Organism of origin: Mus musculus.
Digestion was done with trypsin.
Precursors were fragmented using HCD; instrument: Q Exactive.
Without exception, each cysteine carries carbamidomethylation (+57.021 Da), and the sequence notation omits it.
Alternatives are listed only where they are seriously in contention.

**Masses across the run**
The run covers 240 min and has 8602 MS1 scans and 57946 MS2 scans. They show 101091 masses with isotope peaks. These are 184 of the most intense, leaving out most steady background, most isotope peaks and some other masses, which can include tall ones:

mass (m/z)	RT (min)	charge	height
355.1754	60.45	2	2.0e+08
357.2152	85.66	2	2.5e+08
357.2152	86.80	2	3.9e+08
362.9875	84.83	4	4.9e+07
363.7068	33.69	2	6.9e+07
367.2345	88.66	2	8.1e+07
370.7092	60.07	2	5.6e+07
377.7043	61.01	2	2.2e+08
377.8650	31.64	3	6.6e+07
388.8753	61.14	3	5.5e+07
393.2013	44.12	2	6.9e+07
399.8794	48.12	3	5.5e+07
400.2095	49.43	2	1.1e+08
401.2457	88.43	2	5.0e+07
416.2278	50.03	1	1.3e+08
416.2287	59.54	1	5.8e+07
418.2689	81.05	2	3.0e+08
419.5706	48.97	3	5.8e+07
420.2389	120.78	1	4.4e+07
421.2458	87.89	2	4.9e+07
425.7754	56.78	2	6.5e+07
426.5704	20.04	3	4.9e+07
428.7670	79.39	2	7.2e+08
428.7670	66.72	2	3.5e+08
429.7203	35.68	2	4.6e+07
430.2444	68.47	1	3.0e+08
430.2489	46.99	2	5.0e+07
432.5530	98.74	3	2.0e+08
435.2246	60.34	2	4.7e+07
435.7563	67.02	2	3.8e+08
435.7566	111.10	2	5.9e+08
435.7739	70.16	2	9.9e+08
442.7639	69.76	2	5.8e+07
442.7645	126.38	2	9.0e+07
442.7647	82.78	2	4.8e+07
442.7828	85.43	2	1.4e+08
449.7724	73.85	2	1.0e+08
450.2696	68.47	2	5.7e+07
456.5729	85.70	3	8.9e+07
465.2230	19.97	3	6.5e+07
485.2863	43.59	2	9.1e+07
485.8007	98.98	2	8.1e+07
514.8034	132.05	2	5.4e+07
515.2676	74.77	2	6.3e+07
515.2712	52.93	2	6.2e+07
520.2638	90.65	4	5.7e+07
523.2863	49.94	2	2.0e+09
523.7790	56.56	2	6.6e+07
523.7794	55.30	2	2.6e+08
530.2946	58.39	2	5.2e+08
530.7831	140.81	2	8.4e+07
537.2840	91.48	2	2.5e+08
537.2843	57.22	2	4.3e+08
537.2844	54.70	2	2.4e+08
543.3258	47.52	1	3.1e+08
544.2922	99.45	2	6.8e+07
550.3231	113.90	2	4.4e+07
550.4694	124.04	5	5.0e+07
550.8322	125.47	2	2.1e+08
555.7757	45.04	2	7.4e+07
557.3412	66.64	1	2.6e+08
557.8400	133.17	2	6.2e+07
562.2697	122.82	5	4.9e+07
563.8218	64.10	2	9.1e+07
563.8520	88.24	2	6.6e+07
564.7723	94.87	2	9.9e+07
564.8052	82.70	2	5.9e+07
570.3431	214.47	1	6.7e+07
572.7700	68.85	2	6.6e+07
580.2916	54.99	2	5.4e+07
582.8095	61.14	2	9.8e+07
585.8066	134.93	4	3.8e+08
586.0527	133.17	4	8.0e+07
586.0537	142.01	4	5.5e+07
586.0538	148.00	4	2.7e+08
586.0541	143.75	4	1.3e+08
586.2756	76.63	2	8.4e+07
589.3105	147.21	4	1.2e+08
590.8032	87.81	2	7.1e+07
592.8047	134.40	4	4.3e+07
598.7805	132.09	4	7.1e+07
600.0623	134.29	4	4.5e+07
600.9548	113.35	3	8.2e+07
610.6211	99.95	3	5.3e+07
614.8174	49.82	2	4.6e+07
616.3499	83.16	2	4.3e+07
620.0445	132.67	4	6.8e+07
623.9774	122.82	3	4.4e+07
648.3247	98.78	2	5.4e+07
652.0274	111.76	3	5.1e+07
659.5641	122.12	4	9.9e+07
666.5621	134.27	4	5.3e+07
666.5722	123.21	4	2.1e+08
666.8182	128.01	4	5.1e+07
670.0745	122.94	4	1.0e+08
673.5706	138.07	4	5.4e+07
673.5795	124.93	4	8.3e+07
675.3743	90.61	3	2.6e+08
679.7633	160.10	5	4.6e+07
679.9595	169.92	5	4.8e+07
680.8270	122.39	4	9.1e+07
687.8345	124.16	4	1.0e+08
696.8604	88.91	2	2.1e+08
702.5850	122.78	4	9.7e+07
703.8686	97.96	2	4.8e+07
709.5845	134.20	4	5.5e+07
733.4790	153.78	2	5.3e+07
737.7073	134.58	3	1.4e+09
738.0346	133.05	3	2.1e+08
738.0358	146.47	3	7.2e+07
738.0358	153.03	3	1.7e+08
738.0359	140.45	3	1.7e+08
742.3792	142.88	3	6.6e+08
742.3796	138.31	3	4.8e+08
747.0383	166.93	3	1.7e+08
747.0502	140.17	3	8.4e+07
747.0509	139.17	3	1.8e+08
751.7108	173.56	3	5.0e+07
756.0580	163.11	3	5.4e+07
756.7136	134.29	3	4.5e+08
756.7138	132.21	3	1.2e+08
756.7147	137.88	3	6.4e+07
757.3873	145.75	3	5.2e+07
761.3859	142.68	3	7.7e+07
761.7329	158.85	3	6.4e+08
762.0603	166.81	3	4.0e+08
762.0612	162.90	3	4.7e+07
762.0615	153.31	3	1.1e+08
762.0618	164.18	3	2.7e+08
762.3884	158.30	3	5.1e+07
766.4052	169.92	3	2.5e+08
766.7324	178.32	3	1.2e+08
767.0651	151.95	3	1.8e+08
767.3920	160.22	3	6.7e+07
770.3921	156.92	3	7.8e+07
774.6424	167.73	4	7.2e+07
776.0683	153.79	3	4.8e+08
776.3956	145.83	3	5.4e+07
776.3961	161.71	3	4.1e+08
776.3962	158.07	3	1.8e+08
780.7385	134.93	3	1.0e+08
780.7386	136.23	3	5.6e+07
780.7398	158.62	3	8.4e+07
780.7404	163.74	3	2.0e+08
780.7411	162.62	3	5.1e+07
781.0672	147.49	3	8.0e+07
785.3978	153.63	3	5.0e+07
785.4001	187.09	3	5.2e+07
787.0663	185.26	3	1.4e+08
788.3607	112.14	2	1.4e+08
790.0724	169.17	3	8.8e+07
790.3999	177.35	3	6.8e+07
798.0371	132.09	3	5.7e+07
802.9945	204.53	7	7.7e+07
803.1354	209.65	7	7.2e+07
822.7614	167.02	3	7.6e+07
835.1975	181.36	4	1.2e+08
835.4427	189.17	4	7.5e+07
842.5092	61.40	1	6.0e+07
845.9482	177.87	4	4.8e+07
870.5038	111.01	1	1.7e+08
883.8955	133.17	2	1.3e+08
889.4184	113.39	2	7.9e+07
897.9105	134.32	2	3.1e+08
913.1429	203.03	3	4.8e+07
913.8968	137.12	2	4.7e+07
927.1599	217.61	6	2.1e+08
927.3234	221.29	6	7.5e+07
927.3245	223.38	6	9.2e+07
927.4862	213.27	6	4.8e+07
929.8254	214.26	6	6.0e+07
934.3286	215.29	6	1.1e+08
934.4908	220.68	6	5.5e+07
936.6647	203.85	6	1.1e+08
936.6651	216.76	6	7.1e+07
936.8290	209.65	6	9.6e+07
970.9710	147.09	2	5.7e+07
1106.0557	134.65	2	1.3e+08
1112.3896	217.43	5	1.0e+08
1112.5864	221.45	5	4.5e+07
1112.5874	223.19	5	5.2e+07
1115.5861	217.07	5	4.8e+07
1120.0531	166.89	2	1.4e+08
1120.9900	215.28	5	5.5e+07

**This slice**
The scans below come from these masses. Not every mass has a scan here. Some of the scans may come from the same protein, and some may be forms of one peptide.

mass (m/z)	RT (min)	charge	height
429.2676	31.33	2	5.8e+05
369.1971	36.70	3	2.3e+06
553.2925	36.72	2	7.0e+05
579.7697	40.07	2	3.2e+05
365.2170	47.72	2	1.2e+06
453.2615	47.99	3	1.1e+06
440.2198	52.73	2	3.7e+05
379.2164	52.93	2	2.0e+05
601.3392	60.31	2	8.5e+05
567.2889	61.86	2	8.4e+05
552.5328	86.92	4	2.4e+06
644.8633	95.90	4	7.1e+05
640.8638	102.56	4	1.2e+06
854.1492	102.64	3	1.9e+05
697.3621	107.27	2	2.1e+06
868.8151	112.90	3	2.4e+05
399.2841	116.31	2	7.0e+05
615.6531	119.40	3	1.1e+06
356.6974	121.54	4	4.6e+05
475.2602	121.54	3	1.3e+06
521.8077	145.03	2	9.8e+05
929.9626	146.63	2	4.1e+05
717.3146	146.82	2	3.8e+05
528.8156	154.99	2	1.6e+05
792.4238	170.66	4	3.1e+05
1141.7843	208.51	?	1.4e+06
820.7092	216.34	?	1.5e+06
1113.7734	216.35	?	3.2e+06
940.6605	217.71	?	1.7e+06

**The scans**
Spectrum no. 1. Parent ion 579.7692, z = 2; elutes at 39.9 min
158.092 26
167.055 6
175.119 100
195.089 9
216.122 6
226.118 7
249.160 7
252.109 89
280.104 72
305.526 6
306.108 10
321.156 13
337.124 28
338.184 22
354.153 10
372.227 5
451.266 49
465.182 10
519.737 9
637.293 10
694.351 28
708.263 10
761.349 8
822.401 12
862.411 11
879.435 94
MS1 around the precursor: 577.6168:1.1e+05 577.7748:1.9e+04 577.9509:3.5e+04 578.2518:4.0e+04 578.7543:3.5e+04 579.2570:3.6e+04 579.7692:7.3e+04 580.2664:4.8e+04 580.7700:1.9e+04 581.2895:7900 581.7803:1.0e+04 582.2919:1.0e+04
Labelled peaks:
175.119 → y_1 +R
338.184 → y_2 +Y
451.266 → y_3 +L
694.351 → y_5 +QD
822.401 → y_6 +Q
879.435 → y_7 +G
280.104 → b_3 +[Formyl]-GGH
337.124 → b_4 +G
465.182 → b_5 +Q
708.263 → b_7 +QD
158.092 → y_1-NH3
321.156 → y_2-NH3
862.411 → y_7-NH3
252.109 → a_3
195.089 → GH internal
Proposed peptide: [Formyl]-GGHGQQDLYR [90%]

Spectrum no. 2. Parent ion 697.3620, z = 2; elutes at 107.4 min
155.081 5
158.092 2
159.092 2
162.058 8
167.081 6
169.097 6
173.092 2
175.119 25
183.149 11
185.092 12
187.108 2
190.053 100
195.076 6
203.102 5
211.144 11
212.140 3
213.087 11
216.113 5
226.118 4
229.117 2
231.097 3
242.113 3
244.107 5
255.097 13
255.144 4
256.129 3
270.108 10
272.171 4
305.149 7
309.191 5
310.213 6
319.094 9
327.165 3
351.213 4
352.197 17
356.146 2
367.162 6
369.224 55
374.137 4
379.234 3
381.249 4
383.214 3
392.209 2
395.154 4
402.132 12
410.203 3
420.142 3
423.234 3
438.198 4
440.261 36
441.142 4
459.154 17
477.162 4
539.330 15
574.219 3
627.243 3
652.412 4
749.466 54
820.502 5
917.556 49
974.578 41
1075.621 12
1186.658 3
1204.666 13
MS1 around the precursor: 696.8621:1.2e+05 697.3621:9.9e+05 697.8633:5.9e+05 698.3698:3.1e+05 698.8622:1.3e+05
Labelled peaks:
175.119 → y_1 +R
272.171 → y_2 +P
369.224 → y_3 +P
440.261 → y_4 +A
539.330 → y_5 +V
652.412 → y_6 +L
749.466 → y_7 +P
820.502 → y_8 +A
917.556 → y_9 +P
974.578 → y_10 +G
1075.621 → y_11 +T
1204.666 → y_12 +E
190.053 → b_1 +[Acetyl]-M[Oxidation]
319.094 → b_2 +E
420.142 → b_3 +T
477.162 → b_4 +G
574.219 → b_5 +P
158.092 → y_1-NH3
255.144 → y_2-NH3
351.213 → y_3-H2O
352.197 → y_3-NH3
423.234 → y_4-NH3
1186.658 → y_12-H2O
255.097 → b_2-CH4SO
356.146 → b_3-CH4SO
402.132 → b_3-H2O
459.154 → b_4-H2O
627.243 → b_6-H2O
162.058 → a_1
155.081 → GP internal
169.097 → PA internal
183.149 → PL-CO internal
203.102 → ET-CO internal
211.144 → PL internal
213.087 → ET-H2O internal
226.118 → GPA internal
231.097 → ET internal
256.129 → TGP internal
310.213 → PLV internal
327.165 → TGPA internal
379.234 → PAPL internal
381.249 → APLV internal
Proposed peptide: [Acetyl]-M[Oxidation]ETGPAPLVAPPR [99%]

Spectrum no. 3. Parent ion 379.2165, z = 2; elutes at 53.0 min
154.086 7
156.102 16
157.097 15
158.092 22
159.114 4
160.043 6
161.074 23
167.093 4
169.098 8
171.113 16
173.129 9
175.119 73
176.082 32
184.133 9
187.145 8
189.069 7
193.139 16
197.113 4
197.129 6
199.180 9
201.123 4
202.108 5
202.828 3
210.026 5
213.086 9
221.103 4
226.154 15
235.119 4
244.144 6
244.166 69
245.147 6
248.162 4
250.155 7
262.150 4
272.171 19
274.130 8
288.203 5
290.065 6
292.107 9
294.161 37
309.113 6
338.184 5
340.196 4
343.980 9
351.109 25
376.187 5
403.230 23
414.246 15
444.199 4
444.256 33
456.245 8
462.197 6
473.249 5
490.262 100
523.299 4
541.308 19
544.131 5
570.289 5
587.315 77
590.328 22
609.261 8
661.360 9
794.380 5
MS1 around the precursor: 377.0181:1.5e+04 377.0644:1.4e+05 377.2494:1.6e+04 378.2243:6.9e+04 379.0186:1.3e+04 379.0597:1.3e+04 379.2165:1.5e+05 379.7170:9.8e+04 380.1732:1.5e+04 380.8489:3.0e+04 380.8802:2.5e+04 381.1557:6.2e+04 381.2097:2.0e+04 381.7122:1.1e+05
Labelled peaks:
175.119 → y_1 +R
288.203 → y_2 +L
403.230 → y_3 +S[Formyl]
490.262 → y_4 +S
587.315 → y_5 +P
294.161 → y_5(2+)
171.113 → b_2 +GI
158.092 → y_1-NH3
570.289 → y_5-NH3
250.155 → b_3-H2O
Proposed peptide: GIPSS[Formyl]LR [85%]

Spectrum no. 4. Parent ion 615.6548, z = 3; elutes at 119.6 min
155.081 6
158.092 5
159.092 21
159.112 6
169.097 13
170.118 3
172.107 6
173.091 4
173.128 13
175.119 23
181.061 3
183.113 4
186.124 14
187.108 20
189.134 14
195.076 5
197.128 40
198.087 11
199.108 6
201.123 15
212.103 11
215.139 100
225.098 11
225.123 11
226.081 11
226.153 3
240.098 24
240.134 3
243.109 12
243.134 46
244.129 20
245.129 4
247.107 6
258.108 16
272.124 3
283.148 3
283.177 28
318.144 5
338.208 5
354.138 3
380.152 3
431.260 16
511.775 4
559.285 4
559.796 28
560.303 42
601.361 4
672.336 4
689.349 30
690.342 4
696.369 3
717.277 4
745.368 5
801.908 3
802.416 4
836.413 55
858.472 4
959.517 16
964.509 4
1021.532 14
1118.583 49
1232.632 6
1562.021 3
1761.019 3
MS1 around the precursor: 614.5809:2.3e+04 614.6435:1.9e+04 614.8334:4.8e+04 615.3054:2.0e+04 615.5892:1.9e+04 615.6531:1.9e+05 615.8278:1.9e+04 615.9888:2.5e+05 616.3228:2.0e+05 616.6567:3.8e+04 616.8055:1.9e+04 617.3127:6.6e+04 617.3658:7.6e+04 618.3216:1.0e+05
Labelled peaks:
175.119 → y_1 +R
431.260 → y_3 +LE[Methyl]
560.303 → y_4 +E
689.349 → y_5 +E
836.413 → y_6 +F
964.509 → y_7 +K
1021.532 → y_8 +G
1118.583 → y_9 +P
559.796 → y_9(2+)
1232.632 → y_10 +N
745.368 → y_12(2+) +EQ
801.908 → y_13(2+) +L
243.134 → b_2 +EL
158.092 → y_1-NH3
672.336 → y_11-NH3(2+)
225.123 → b_2-H2O
338.208 → b_3-H2O
215.139 → a_2
155.081 → PG internal
186.124 → GK internal
212.103 → NP internal
240.098 → EQ-H2O internal
243.109 → QN internal
258.108 → EQ internal
283.177 → PGK internal
559.285 → PGKFE internal
802.416 → y_13(2+) 13C
Proposed peptide: ELLEQNPGKFEELE[Methyl]R [60%]; or ELLEQNPGKFEELER[Methyl] [25%]
Positional isomers that this scan does not fully resolve.

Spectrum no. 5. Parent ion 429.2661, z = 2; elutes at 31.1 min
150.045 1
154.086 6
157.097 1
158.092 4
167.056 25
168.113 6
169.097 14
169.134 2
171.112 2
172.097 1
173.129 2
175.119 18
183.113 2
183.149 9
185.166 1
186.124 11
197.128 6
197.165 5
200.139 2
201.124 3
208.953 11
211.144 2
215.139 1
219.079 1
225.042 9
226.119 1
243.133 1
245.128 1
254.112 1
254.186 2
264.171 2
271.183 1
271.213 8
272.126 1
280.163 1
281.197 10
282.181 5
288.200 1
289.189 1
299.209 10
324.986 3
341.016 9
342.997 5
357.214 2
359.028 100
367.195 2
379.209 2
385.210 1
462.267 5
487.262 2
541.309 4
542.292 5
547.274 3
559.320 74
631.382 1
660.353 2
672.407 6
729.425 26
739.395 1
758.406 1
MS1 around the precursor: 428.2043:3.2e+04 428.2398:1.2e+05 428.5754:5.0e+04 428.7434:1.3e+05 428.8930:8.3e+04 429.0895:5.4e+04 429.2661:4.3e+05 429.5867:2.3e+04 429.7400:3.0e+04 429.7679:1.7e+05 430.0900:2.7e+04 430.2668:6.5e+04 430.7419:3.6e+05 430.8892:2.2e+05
Labelled peaks:
175.119 → y_1 +R
288.200 → y_2 +L
462.267 → y_4 +SS
559.320 → y_5 +P
280.163 → y_5(2+)
672.407 → y_6 +I
729.425 → y_7 +G
186.124 → b_2 +KG
299.209 → b_3 +I
158.092 → y_1-NH3
541.309 → y_5-H2O
542.292 → y_5-NH3
168.113 → b_2-H2O
169.097 → b_2-NH3
281.197 → b_3-H2O
282.181 → b_3-NH3
271.213 → a_3
171.112 → GI internal
173.129 → SL-CO internal
183.113 → SL-H2O internal
183.149 → IP-CO internal
201.124 → SL internal
211.144 → IP internal
254.112 → PSS-H2O internal
272.126 → PSS internal
385.210 → IPSS internal
Proposed peptide: KGIPSSLR [99%]

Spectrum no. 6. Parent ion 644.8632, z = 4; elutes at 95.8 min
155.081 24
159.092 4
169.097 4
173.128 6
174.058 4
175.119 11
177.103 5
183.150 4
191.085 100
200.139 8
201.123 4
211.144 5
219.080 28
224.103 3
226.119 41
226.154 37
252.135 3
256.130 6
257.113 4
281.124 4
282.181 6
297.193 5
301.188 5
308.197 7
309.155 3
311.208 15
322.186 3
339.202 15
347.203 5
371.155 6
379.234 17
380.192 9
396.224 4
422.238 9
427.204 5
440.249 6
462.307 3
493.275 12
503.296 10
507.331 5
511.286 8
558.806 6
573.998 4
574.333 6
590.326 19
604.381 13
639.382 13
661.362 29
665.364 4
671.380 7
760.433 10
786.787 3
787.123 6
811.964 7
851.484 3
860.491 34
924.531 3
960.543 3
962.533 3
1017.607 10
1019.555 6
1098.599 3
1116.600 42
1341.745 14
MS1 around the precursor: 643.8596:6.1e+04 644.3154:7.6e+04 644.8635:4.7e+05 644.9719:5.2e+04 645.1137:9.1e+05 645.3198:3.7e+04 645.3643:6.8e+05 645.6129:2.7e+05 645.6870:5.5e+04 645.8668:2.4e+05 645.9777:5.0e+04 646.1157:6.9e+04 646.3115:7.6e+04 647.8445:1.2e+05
Labelled peaks:
175.119 → y_1 +R
347.203 → y_3 +TA
503.296 → y_5 +GV
590.326 → y_6 +S
661.362 → y_7 +A
760.433 → y_8 +V
962.533 → y_10 +TT
1019.555 → y_11 +G
1116.600 → y_12 +P
558.806 → y_12(2+)
1341.745 → y_14 +PK
671.380 → y_14(2+)
811.964 → y_17(2+) +PLA
860.491 → y_18(2+) +P
573.998 → y_18(3+)
924.531 → y_19(2+) +K
786.787 → y_25(3+)
219.080 → b_2 +M[Oxidation]A
422.238 → y_9-H2O(2+)
1098.599 → y_12-H2O
851.484 → y_18-H2O(2+)
155.081 → b_2-CH4SO
252.135 → b_3-CH4SO
309.155 → b_4-CH4SO
380.192 → b_5-CH4SO
493.275 → b_6-CH4SO
665.364 → b_8-CH4SO
191.085 → a_2
169.097 → AP internal
173.128 → TV-CO internal
183.150 → PL-CO internal
200.139 → AK internal
201.123 → TV internal
211.144 → PL internal
226.119 → APG internal
226.154 → KP internal
256.130 → PGT internal
282.181 → PLA internal
297.193 → AKP internal
301.188 → TAK internal
308.197 → PPL internal
339.202 → PGAL internal
379.234 → PPLA internal
440.249 → PGALT internal
507.331 → PLAPK internal
511.286 → PGALTA internal
604.381 → PPLAPK internal
574.333 → y_18(3+) 13C
787.123 → y_25(3+) 13C
Proposed peptide: M[Oxidation]APGALTAKPPLAPKPGTTVASGVTAR [99%]

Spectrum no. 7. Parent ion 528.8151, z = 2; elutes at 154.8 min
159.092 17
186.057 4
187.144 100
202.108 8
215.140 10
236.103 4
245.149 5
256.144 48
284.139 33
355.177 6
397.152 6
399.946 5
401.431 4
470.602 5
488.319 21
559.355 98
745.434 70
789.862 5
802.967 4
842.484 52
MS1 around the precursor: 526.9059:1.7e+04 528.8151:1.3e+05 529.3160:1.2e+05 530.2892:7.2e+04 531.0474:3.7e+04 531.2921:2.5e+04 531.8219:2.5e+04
Labelled peaks:
488.319 → y_4
559.355 → y_5 +A
745.434 → y_6 +W
842.484 → y_7 +P
215.140 → b_2 +TL
187.144 → a_2
256.144 → PW-CO internal
284.139 → PW internal
355.177 → PWA internal
159.092 → imm W
Proposed peptide: TLPWASVLR[Methyl] [85%]

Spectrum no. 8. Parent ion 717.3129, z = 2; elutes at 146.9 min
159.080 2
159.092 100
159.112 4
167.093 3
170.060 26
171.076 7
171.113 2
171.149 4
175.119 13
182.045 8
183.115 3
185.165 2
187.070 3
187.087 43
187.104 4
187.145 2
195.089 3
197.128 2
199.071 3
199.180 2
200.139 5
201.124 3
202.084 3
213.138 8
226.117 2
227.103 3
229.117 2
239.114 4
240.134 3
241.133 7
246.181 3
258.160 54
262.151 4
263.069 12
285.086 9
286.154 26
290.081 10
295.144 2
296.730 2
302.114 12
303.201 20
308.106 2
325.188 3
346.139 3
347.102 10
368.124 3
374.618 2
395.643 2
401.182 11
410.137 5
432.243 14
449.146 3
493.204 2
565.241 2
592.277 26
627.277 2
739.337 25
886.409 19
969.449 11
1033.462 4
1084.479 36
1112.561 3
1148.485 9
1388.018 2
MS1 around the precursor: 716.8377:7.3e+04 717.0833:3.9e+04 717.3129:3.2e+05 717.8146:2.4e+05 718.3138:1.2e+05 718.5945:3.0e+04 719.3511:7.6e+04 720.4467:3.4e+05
Labelled peaks:
246.181 → y_2 +VK
303.201 → y_3 +G
432.243 → y_4 +E
592.277 → y_5 +C
739.337 → y_6 +F
886.409 → y_7 +F
1033.462 → y_8 +M[Oxidation]
1148.485 → y_9 +D
286.154 → b_2 +VW
401.182 → b_3 +D
969.449 → y_8-CH4SO
1084.479 → y_9-CH4SO
258.160 → a_2
187.070 → EG internal
263.069 → DM[Oxidation] internal
290.081 → CE internal
295.144 → FF internal
302.114 → WD internal
308.106 → FC internal
347.102 → CEG internal
410.137 → DM[Oxidation]F internal
449.146 → WDM[Oxidation] internal
159.092 → imm W
Proposed peptide: VWDM[Oxidation]FFCEGVK [99%]

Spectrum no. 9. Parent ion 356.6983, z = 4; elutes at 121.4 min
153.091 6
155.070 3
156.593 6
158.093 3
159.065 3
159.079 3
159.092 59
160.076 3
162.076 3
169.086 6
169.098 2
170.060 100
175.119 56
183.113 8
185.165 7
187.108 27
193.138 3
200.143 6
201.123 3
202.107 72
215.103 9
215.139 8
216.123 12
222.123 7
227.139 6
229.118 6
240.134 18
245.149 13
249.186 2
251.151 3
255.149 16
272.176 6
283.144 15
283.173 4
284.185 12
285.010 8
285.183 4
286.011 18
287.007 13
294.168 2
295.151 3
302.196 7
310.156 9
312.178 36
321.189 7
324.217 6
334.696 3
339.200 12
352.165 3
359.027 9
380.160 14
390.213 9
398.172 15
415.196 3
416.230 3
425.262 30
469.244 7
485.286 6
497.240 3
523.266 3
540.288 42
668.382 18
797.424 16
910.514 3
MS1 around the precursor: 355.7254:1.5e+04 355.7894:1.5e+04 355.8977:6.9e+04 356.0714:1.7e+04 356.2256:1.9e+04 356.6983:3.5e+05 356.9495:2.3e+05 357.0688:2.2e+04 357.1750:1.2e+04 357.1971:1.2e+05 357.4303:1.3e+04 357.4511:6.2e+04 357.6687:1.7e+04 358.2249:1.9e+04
Labelled peaks:
175.119 → y_1 +R
312.178 → y_2 +H
156.593 → y_2(2+)
425.262 → y_3 +L
540.288 → y_4 +D
668.382 → y_5 +K
334.696 → y_5(2+)
797.424 → y_6 +E
910.514 → y_7 +I
415.196 → b_3 +WLD
158.093 → y_1-NH3
294.168 → y_2-H2O
295.151 → y_2-NH3
523.266 → y_4-NH3
390.213 → y_6-H2O(2+)
272.176 → a_2
159.092 → imm W
Proposed peptide: WLDVIEKDLHR [99%]

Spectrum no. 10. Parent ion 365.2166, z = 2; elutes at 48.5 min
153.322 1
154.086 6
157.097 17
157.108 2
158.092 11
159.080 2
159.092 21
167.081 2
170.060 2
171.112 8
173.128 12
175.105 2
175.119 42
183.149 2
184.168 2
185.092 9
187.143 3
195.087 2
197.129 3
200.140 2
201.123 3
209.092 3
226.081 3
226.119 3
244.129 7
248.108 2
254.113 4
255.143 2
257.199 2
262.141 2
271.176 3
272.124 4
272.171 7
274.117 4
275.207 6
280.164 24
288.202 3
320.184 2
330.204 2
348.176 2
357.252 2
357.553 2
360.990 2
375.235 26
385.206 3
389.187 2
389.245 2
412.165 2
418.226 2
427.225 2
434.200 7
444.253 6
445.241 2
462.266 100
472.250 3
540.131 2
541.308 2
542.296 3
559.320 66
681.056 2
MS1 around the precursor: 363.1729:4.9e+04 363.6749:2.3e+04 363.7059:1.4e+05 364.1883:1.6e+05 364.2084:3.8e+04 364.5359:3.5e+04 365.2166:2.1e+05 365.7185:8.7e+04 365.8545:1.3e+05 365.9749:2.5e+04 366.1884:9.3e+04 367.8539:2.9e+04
Relative to scan 3, this peptide measures about 28.00 Da lighter. The peaks in common include scan 3's b_2, y_1 and y_2. Shifted by that mass, divided by the ion's charge: that scan's y_3 to 375.235, y_4 to 462.266, y_5 to 559.320, y_5(2+) to 280.164.
Labelled peaks:
175.119 → y_1 +R
288.202 → y_2 +L
375.235 → y_3 +S
462.266 → y_4 +S
559.320 → y_5 +P
280.164 → y_5(2+)
171.112 → b_2 +GI
157.108 → y_1-H2O
158.092 → y_1-NH3
271.176 → y_2-NH3
444.253 → y_4-H2O
445.241 → y_4-NH3
541.308 → y_5-H2O
542.296 → y_5-NH3
157.097 → PS-CO internal
167.081 → PS-H2O internal
173.128 → SL-CO internal
185.092 → PS internal
201.123 → SL internal
254.113 → PSS-H2O internal
272.124 → PSS internal
385.206 → IPSS internal
Proposed peptide: GIPSSLR [98%]

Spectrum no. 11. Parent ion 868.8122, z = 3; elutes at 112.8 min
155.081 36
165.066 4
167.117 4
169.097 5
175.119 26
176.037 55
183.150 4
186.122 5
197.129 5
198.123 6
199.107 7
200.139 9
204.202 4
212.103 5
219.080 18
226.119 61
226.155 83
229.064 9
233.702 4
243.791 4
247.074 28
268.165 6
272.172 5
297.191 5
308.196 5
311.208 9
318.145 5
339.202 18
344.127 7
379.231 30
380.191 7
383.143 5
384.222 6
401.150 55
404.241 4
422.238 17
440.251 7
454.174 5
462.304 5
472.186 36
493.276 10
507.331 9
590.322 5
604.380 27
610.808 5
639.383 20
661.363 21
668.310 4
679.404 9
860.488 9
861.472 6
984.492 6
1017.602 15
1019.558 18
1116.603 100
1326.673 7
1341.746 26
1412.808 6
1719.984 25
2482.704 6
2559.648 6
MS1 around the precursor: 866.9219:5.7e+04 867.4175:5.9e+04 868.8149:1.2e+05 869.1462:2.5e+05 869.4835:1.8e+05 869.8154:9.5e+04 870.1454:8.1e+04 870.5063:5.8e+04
Relative to scan 6, this peptide measures about 27.99 Da heavier. The peaks in common include that scan's y_1, y_6, y_7, y_11, y_12, y_14 and y_18(2+). Moved by the same mass: scan 6's b_2 to 247.074.
Labelled peaks:
175.119 → y_1 +R
590.322 → y_6
661.363 → y_7 +A
861.472 → y_9 +TV
1019.558 → y_11 +GT
1116.603 → y_12 +P
1341.746 → y_14 +PK
1719.984 → y_18
860.488 → y_18(2+)
176.037 → b_1 +[Formyl]-M[Oxidation]
247.074 → b_2 +A
344.127 → b_3 +P
401.150 → b_4 +G
472.186 → b_5 +A
422.238 → y_9-H2O(2+)
229.064 → b_2-H2O
383.143 → b_4-H2O
454.174 → b_5-H2O
668.310 → b_7-H2O
219.080 → a_2
155.081 → PG internal
169.097 → AP internal
200.139 → AK internal
226.119 → APG internal
226.155 → KP internal
297.191 → AKP internal
308.196 → PPL internal
339.202 → PGAL internal
379.231 → PPLA internal
384.222 → KPGT internal
440.251 → PGALT internal
507.331 → PLAPK internal
604.380 → PPLAPK internal
Proposed peptide: [Formyl]-M[Oxidation]APGALTAKPPLAPKPGTTVASGVTAR [90%]

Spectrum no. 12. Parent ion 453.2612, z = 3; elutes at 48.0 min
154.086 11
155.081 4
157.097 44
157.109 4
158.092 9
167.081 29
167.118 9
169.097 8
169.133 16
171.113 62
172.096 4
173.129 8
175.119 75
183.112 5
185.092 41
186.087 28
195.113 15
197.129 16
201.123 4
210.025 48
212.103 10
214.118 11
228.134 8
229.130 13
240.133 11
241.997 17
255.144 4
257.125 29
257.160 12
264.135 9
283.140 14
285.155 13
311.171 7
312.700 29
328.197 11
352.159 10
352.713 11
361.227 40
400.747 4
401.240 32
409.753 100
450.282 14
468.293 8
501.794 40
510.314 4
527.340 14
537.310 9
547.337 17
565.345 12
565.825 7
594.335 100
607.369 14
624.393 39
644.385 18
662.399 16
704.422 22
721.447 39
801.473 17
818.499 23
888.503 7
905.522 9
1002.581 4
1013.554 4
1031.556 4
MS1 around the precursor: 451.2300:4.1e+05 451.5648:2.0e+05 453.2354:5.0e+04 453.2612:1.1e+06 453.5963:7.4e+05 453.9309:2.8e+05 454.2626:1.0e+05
Labelled peaks:
175.119 → y_1 +R
527.340 → y_4 +PVR
624.393 → y_5 +P
312.700 → y_5(2+)
721.447 → y_6 +P
361.227 → y_6(2+)
818.499 → y_7 +P
409.753 → y_7(2+)
905.522 → y_8 +S
1002.581 → y_9 +P
501.794 → y_9(2+)
537.310 → y_10(2+) +A
565.825 → y_11(2+) +G
594.335 → y_12(2+) +G
171.113 → b_2 +AV
228.134 → b_3 +G
285.155 → b_4 +G
157.109 → y_1-H2O
158.092 → y_1-NH3
510.314 → y_4-NH3
607.369 → y_5-NH3
704.422 → y_6-NH3
352.713 → y_6-NH3(2+)
801.473 → y_7-NH3
401.240 → y_7-NH3(2+)
888.503 → y_8-NH3
257.160 → a_4
157.097 → VG internal
167.081 → PS-H2O internal
167.118 → PP-CO internal
169.097 → AP internal
169.133 → PV-CO internal
185.092 → PS internal
186.087 → GGA internal
195.113 → PP internal
197.129 → PV internal
214.118 → VGG internal
283.140 → GGAP internal
450.282 → PPVR internal
547.337 → PPPVR internal
644.385 → PPPPVR internal
Proposed peptide: AVGGAPSPPPPVRR [99%]

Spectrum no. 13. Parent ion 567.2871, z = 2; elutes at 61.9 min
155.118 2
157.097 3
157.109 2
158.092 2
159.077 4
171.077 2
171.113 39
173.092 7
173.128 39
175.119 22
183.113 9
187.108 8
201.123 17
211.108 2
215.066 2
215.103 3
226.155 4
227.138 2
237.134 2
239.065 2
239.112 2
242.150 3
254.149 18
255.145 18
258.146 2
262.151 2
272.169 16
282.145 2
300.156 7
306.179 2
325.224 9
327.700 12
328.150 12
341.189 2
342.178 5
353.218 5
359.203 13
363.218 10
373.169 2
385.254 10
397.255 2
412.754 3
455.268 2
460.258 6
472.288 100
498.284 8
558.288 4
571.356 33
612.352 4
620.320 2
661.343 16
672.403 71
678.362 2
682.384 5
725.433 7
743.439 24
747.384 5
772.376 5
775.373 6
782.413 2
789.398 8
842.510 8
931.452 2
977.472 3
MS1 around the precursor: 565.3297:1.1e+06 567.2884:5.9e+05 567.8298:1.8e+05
Labelled peaks:
175.119 → y_1 +R
262.151 → y_2 +S
359.203 → y_3 +P
678.362 → y_5 +YR
460.258 → y_7(2+) +LQ
215.066 → b_2 +[Formyl]-GE
328.150 → b_3 +L
775.373 → b_6 +QYR
157.109 → y_1-H2O
158.092 → y_1-NH3
341.189 → y_3-H2O
342.178 → y_3-NH3
661.343 → y_5-NH3
789.398 → y_6-NH3
300.156 → a_3
558.288 → precursor-H2O(2+)
Proposed peptide: [Formyl]-GELQYRPSR [85%]

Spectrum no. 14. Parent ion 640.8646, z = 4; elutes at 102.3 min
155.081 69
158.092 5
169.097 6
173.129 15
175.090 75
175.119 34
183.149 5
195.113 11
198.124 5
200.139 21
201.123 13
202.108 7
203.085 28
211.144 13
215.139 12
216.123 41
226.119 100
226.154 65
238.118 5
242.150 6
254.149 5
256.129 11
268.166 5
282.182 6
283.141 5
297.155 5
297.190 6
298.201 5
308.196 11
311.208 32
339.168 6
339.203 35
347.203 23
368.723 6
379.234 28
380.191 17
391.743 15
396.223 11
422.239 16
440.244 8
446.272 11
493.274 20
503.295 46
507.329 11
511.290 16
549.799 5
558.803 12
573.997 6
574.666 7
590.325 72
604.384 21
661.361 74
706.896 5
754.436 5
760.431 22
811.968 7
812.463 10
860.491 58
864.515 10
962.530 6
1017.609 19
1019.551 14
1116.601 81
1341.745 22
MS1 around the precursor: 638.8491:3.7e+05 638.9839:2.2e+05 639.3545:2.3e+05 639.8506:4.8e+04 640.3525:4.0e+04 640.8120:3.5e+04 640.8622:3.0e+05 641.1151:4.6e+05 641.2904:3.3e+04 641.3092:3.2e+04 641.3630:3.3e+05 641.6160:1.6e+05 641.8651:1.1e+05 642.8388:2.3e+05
Compared with scan 6, this peptide measures about 15.99 Da lighter. The peaks in common include scan 6's y_10, y_11, y_12, y_12(2+), y_14, y_17(2+), y_18(2+) and y_18(3+). Shifted by that mass: that scan's b_2 to 203.085.
Labelled peaks:
175.119 → y_1 +R
347.203 → y_3 +TA
446.272 → y_4 +V
503.295 → y_5 +G
590.325 → y_6 +S
661.361 → y_7 +A
760.431 → y_8 +V
962.530 → y_10 +TT
1019.551 → y_11 +G
1116.601 → y_12 +P
558.803 → y_12(2+)
1341.745 → y_14 +PK
706.896 → y_15(2+) +A
811.968 → y_17(2+) +PL
860.491 → y_18(2+) +P
573.997 → y_18(3+)
754.436 → y_24(3+)
203.085 → b_2 +MA
158.092 → y_1-NH3
422.239 → y_9-H2O(2+)
549.799 → y_12-H2O(2+)
175.090 → a_2
155.081 → PG internal
169.097 → AP internal
173.129 → TV-CO internal
183.149 → PL-CO internal
195.113 → PP internal
200.139 → AK internal
201.123 → TV internal
211.144 → PL internal
215.139 → LT internal
226.119 → APG internal
226.154 → KP internal
238.118 → PGT-H2O internal
242.150 → GAL internal
256.129 → PGT internal
282.182 → PLA internal
297.155 → APGA internal
297.190 → AKP internal
308.196 → PPL internal
339.203 → PGAL internal
379.234 → PPLA internal
507.329 → PLAPK internal
511.290 → PGALTA internal
604.384 → PPLAPK internal
812.463 → y_17(2+) 13C
Proposed peptide: MAPGALTAKPPLAPKPGTTVASGVTAR [99%]

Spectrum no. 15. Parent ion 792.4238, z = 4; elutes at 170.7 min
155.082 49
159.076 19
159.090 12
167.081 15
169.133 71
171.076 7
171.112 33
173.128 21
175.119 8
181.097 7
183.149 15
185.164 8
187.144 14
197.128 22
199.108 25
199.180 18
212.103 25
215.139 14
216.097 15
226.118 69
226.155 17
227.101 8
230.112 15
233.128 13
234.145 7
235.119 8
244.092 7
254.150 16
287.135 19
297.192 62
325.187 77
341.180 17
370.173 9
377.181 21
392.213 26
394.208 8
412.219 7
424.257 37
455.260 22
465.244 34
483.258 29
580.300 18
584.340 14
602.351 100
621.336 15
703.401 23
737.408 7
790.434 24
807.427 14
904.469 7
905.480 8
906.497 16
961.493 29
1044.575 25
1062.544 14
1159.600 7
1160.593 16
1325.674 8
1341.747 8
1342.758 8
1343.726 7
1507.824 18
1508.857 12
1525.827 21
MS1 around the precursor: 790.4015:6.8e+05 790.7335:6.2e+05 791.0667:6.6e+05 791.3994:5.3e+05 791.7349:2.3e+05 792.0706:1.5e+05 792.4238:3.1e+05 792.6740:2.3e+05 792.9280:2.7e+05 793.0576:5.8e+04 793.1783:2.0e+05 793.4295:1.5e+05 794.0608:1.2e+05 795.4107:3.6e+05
Labelled peaks:
234.145 → y_2 +SK
392.213 → y_4 +GT
602.351 → y_6 +PL
703.401 → y_7 +T
790.434 → y_8 +S
904.469 → y_9 +N
961.493 → y_10 +G
1062.544 → y_11 +T
1159.600 → y_12 +P
159.076 → b_2 +AS
230.112 → b_3 +A
287.135 → b_4 +G
483.258 → b_6 +PV
580.300 → b_7 +P
807.427 → b_10 +GAV
906.497 → b_11 +V
584.340 → y_6-H2O
1325.674 → y_14-H2O
212.103 → b_3-H2O
465.244 → b_6-H2O
455.260 → a_6
216.097 → SAG internal
226.118 → AGP internal
254.150 → GPV internal
325.187 → AGPV internal
370.173 → PTGN internal
424.257 → PGAVV internal
905.480 → y_9 13C
Proposed peptide: ASAGPVPGAVVIAEGLHPSLPSPTGNSTPLGTSK [90%]

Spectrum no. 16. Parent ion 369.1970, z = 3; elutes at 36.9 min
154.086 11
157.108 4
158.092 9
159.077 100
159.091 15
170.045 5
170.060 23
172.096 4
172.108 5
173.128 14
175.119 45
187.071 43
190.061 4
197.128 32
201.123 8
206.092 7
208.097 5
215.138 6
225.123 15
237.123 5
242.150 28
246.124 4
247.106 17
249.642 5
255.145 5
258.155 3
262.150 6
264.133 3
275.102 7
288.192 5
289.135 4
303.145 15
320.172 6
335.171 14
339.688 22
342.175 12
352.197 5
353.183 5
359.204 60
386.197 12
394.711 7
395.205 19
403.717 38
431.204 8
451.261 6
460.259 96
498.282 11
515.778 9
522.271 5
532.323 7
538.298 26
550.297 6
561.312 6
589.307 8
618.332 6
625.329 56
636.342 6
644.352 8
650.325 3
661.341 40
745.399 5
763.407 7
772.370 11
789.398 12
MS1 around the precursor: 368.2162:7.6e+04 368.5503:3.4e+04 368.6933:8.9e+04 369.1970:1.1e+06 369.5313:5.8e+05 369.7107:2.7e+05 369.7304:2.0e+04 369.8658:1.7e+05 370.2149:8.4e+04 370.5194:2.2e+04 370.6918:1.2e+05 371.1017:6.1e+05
Relative to scan 13, this peptide measures about 27.99 Da lighter. The peaks in common include scan 13's y_1, y_2, y_3 and y_7(2+). Shifted by that mass: scan 13's b_2 to 187.071.
Labelled peaks:
175.119 → y_1 +R
262.150 → y_2 +S
359.204 → y_3 +P
258.155 → y_4(2+) +R
339.688 → y_5(2+) +Y
403.717 → y_6(2+) +Q
460.259 → y_7(2+) +L
187.071 → b_2 +GE
157.108 → y_1-H2O
158.092 → y_1-NH3
342.175 → y_3-NH3
498.282 → y_4-NH3
249.642 → y_4-NH3(2+)
661.341 → y_5-NH3
789.398 → y_6-NH3
394.711 → y_6-H2O(2+)
395.205 → y_6-NH3(2+)
515.778 → y_8-H2O(2+)
159.077 → a_2
242.150 → LQ internal
320.172 → YR internal
561.312 → LQYR internal
Proposed peptide: GELQYRPSR [99%]

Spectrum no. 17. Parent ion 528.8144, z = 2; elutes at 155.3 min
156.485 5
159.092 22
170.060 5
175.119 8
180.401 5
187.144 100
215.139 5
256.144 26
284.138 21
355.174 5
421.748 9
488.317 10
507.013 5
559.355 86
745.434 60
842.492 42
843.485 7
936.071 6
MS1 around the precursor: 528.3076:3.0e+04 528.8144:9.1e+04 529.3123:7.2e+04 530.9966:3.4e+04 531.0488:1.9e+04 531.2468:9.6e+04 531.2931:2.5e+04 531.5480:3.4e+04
The same precursor as scan 7 and at about the same time. Recurring here: scan 7's b_2, y_4, y_5, y_6 and y_7.
Labelled peaks:
488.317 → y_4
559.355 → y_5 +A
745.434 → y_6 +W
842.492 → y_7 +P
421.748 → y_7(2+)
215.139 → b_2 +TL
187.144 → a_2
256.144 → PW-CO internal
284.138 → PW internal
355.174 → PWA internal
159.092 → imm W
Proposed peptide: TLPWASVLR[Methyl] [60%]

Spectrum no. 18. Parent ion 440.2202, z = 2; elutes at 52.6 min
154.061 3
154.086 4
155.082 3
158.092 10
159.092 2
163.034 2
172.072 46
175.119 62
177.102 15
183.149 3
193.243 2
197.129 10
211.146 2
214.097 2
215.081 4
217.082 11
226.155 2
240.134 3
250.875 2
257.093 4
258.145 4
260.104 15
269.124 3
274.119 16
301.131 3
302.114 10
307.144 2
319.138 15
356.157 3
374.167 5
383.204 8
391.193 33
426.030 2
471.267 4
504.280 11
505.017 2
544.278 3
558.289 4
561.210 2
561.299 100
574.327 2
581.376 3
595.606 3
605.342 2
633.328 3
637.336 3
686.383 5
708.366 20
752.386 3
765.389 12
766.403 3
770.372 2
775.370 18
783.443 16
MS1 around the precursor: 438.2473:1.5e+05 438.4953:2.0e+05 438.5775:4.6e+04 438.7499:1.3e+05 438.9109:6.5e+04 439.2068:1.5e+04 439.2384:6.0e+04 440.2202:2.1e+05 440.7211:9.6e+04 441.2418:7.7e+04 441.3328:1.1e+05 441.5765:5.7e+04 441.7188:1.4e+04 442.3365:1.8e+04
Labelled peaks:
175.119 → y_1 +R
391.193 → y_3 +SE
504.280 → y_4 +I
561.299 → y_5 +G
708.366 → y_6 +F
765.389 → y_7 +G
172.072 → b_2 +NG
319.138 → b_3 +F
158.092 → y_1-NH3
374.167 → y_3-NH3
544.278 → y_5-NH3
154.061 → b_2-H2O
301.131 → b_3-H2O
302.114 → b_3-NH3
217.082 → SE internal
240.134 → GIS-H2O internal
258.145 → GIS internal
Proposed peptide: NGFGISER [99%]

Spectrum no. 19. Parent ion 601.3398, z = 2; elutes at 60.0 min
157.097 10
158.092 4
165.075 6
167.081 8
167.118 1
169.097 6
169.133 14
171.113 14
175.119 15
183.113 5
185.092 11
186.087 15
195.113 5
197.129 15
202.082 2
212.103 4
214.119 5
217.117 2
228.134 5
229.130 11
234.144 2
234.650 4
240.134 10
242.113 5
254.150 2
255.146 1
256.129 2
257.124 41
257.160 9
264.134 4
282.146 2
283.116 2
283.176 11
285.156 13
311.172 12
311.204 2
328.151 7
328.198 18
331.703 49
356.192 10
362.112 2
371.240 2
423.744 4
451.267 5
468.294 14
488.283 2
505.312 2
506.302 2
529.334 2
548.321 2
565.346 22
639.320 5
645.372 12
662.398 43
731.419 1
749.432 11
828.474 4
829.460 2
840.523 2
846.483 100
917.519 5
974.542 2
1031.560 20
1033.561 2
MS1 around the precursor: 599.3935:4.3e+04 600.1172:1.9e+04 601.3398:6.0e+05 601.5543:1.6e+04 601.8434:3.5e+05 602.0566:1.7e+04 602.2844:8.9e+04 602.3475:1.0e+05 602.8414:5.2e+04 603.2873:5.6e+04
Against scan 12, this peptide measures about 156.10 Da lighter. Recurring here: scan 12's b_2, b_3, b_4 and y_1. Shifted by that mass, divided by the ion's charge: scan 12's y_4 to 371.240 (y_3 here), y_5 to 468.294 (y_4 here), y_6 to 565.346 (y_5 here), y_7 to 662.398 (y_6 here), y_7(2+) to 331.703 (y_6(2+) here).
Labelled peaks:
175.119 → y_1 +R
371.240 → y_3 +PV
468.294 → y_4 +P
565.346 → y_5 +P
662.398 → y_6 +P
331.703 → y_6(2+)
749.432 → y_7 +S
846.483 → y_8 +P
423.744 → y_8(2+)
917.519 → y_9 +A
974.542 → y_10 +G
1031.560 → y_11 +G
171.113 → b_2 +AV
228.134 → b_3 +G
285.156 → b_4 +G
356.192 → b_5 +A
158.092 → y_1-NH3
257.160 → y_2-NH3
451.267 → y_4-NH3
548.321 → y_5-NH3
645.372 → y_6-NH3
731.419 → y_7-H2O
828.474 → y_8-H2O
829.460 → y_8-NH3
328.198 → a_5
157.097 → VG internal
167.081 → PS-H2O internal
167.118 → PP-CO internal
169.097 → AP internal
169.133 → PV-CO internal
185.092 → PS internal
186.087 → GGA internal
195.113 → PP internal
197.129 → PV internal
214.119 → VGG internal
256.129 → APS internal
264.134 → PSP-H2O internal
282.146 → PSP internal
488.283 → PPPPV internal
Proposed peptide: AVGGAPSPPPPVR [99%]

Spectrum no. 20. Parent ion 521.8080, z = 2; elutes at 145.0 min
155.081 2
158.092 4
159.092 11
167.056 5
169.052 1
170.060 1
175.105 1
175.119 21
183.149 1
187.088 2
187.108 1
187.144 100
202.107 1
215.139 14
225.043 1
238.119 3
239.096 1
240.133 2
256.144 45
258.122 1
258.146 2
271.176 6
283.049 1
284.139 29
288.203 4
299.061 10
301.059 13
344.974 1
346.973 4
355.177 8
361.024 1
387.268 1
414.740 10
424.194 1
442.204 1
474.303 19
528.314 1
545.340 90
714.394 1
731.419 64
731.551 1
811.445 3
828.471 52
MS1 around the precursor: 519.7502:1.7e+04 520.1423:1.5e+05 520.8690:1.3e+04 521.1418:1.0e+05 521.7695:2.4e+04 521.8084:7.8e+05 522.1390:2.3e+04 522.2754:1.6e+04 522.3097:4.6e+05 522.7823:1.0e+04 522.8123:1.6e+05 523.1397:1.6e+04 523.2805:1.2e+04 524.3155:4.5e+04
Relative to scan 7, this peptide measures about 14.01 Da lighter. Shared peaks include scan 7's b_2. Moved by the same mass: that scan's y_4 to 474.303, y_5 to 545.340, y_6 to 731.419, y_7 to 828.471.
Labelled peaks:
175.119 → y_1 +R
288.203 → y_2 +L
387.268 → y_3 +V
474.303 → y_4 +S
545.340 → y_5 +A
731.419 → y_6 +W
828.471 → y_7 +P
414.740 → y_7(2+)
215.139 → b_2 +TL
158.092 → y_1-NH3
271.176 → y_2-NH3
528.314 → y_5-NH3
714.394 → y_6-NH3
811.445 → y_7-NH3
187.144 → a_2
187.108 → SV internal
240.133 → ASV-H2O internal
256.144 → PW-CO internal
258.122 → WA internal
258.146 → ASV internal
284.139 → PW internal
355.177 → PWA internal
159.092 → imm W
Proposed peptide: TLPWASVLR [99%]

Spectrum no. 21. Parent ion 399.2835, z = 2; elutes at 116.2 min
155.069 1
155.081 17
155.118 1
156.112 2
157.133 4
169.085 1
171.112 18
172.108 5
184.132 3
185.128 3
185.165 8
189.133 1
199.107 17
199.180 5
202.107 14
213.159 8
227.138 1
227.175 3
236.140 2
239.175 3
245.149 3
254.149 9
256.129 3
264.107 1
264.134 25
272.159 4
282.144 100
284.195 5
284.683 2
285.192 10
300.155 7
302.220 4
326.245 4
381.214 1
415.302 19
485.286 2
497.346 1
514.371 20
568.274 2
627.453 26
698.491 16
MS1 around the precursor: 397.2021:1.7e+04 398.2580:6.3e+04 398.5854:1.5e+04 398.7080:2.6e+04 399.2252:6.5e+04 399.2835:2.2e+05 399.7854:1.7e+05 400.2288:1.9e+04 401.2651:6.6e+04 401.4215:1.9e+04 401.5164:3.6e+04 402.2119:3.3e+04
Labelled peaks:
189.133 → y_1 +R[Methyl]
302.220 → y_2 +L
415.302 → y_3 +L
514.371 → y_4 +V
627.453 → y_5 +L
698.491 → y_6 +A
171.112 → b_2 +VA
284.195 → b_3 +L
172.108 → y_1-NH3
285.192 → y_2-NH3
497.346 → y_4-NH3
326.245 → LVL internal
Proposed peptide: VALVLLR[Methyl] [90%]

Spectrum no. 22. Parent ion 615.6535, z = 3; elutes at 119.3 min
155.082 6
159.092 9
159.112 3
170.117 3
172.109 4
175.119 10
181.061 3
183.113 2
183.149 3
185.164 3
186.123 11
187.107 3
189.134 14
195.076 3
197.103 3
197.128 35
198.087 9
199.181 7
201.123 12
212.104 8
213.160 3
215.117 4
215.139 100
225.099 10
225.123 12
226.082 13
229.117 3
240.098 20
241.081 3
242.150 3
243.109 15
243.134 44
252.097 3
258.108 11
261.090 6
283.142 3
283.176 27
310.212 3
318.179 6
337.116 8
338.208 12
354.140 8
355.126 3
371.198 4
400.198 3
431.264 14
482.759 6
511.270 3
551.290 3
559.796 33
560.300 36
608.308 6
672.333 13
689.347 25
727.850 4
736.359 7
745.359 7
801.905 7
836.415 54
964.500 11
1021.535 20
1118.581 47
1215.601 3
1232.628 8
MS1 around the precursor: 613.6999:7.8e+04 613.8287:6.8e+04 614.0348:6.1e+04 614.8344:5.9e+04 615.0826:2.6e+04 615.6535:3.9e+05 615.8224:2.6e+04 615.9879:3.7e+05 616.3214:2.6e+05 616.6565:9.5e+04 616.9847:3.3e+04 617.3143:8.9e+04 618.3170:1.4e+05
Labelled peaks:
189.134 → y_1 +R[Methyl]
318.179 → y_2 +E
431.264 → y_3 +L
560.300 → y_4 +E
689.347 → y_5 +E
836.415 → y_6 +F
964.500 → y_7 +K
482.759 → y_7(2+)
1021.535 → y_8 +G
511.270 → y_8(2+)
1118.581 → y_9 +P
559.796 → y_9(2+)
1232.628 → y_10 +N
745.359 → y_12(2+) +EQ
801.905 → y_13(2+) +L
243.134 → b_2 +EL
172.109 → y_1-NH3
551.290 → y_9-NH3(2+)
1215.601 → y_10-NH3
608.308 → y_10-NH3(2+)
736.359 → y_12-H2O(2+)
225.123 → b_2-H2O
338.208 → b_3-H2O
215.139 → a_2
155.082 → PG internal
186.123 → GK internal
212.104 → NP internal
240.098 → EQ-H2O internal
243.109 → QN internal
258.108 → EQ internal
283.176 → PGK internal
Proposed peptide: ELLEQNPGKFEELER[Methyl] [75%]; or ELLEQNPGKFEELE[Methyl]R [15%]
Positional isomers that this scan does not fully resolve.

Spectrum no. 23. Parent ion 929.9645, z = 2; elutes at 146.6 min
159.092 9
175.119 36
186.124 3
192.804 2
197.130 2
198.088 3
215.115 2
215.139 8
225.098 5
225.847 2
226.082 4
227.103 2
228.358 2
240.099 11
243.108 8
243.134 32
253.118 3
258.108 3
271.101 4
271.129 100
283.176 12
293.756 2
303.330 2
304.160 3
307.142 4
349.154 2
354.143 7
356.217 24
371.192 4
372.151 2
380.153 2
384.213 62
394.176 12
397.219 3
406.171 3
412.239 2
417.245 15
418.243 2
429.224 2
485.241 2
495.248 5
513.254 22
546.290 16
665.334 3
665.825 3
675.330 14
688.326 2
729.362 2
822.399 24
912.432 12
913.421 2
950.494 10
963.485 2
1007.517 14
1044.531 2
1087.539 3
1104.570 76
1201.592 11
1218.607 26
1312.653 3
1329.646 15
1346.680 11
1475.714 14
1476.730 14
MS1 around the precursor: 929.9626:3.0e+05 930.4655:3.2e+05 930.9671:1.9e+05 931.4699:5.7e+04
Labelled peaks:
175.119 → y_1 +R
304.160 → y_2 +E
417.245 → y_3 +L
546.290 → y_4 +E
675.330 → y_5 +E
822.399 → y_6 +F
950.494 → y_7 +K
1007.517 → y_8 +G
1104.570 → y_9 +P
1218.607 → y_10 +N
1346.680 → y_11 +Q
1475.714 → y_12 +E
271.129 → b_2 +[Formyl]-EL
384.213 → b_3 +L
513.254 → b_4 +E
1087.539 → y_9-NH3
1201.592 → y_10-NH3
1329.646 → y_11-NH3
729.362 → y_12-H2O(2+)
253.118 → b_2-H2O
495.248 → b_4-H2O
243.134 → a_2
356.217 → a_3
186.124 → GK internal
215.115 → QN-CO internal
240.099 → EQ-H2O internal
243.108 → QN internal
258.108 → EQ internal
283.176 → PGK internal
354.143 → EQN-H2O internal
371.192 → LEQ internal
372.151 → EQN internal
397.219 → NPGK internal
688.326 → PGKFEE internal
Proposed peptide: [Formyl]-ELLEQNPGKFEELER [90%]

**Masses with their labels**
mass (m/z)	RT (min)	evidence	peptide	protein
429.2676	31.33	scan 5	KGIPSSLR	Tbc1d10b
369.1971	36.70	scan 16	GELQYRPSR	Tbc1d10b
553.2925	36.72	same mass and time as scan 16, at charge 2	GELQYRPSR	Tbc1d10b
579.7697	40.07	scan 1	[Formyl]-GGHGQQDLYR	Tbc1d10b
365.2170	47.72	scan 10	GIPSSLR	Tbc1d10b
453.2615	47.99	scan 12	AVGGAPSPPPPVRR	Tbc1d10b
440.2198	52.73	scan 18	NGFGISER	Jph1
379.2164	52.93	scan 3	GIPSS[Formyl]LR	Tbc1d10b
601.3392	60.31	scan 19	AVGGAPSPPPPVR	Tbc1d10b
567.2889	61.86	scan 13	[Formyl]-GELQYRPSR	Tbc1d10b
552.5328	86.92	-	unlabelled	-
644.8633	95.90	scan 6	M[Oxidation]APGALTAKPPLAPKPGTTVASGVTAR	Tbc1d10b
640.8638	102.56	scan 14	MAPGALTAKPPLAPKPGTTVASGVTAR	Tbc1d10b
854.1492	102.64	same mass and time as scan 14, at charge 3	MAPGALTAKPPLAPKPGTTVASGVTAR	Tbc1d10b
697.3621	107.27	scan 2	[Acetyl]-M[Oxidation]ETGPAPLVAPPR	Tbc1d10b
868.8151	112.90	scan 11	[Formyl]-M[Oxidation]APGALTAKPPLAPKPGTTVASGVTAR	Tbc1d10b
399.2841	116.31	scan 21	VALVLLR[Methyl]	Tbc1d10b (or a close relative)
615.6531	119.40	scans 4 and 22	ELLEQNPGKFEELER[Methyl] (site uncertain)	Tbc1d10b
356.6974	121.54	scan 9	WLDVIEKDLHR	Tbc1d10b
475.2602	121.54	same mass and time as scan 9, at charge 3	WLDVIEKDLHR	Tbc1d10b
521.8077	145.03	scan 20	TLPWASVLR	Tbc1d10b
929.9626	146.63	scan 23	[Formyl]-ELLEQNPGKFEELER	Tbc1d10b
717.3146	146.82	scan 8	VWDM[Oxidation]FFCEGVK	Tbc1d10b (or a close relative)
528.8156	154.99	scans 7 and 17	TLPWASVLR[Methyl]	Tbc1d10b
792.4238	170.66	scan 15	ASAGPVPGAVVIAEGLHPSLPSPTGNSTPLGTSK	Tbc1d10b
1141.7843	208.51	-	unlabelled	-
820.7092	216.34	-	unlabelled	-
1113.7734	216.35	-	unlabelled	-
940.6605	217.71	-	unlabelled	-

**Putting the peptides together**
- Scans 1, 2, 3, 4, 5, 6, 7, 8, 9, 10, 11, 12, 13, 14, 15, 16, 19, 20, 21, 22 and 23: 14 peptides of TBC1 domain family member 10B (Tbc1d10b, Q8BHL3). These scans cover residues 1-13, 144-170, 345-352, 364-378, 385-395, 407-416, 517-536, 541-547, 612-620 and 658-705 of its 798 residues. 2 of the peptides could also come from a close relative. Scan 17 may belong here too.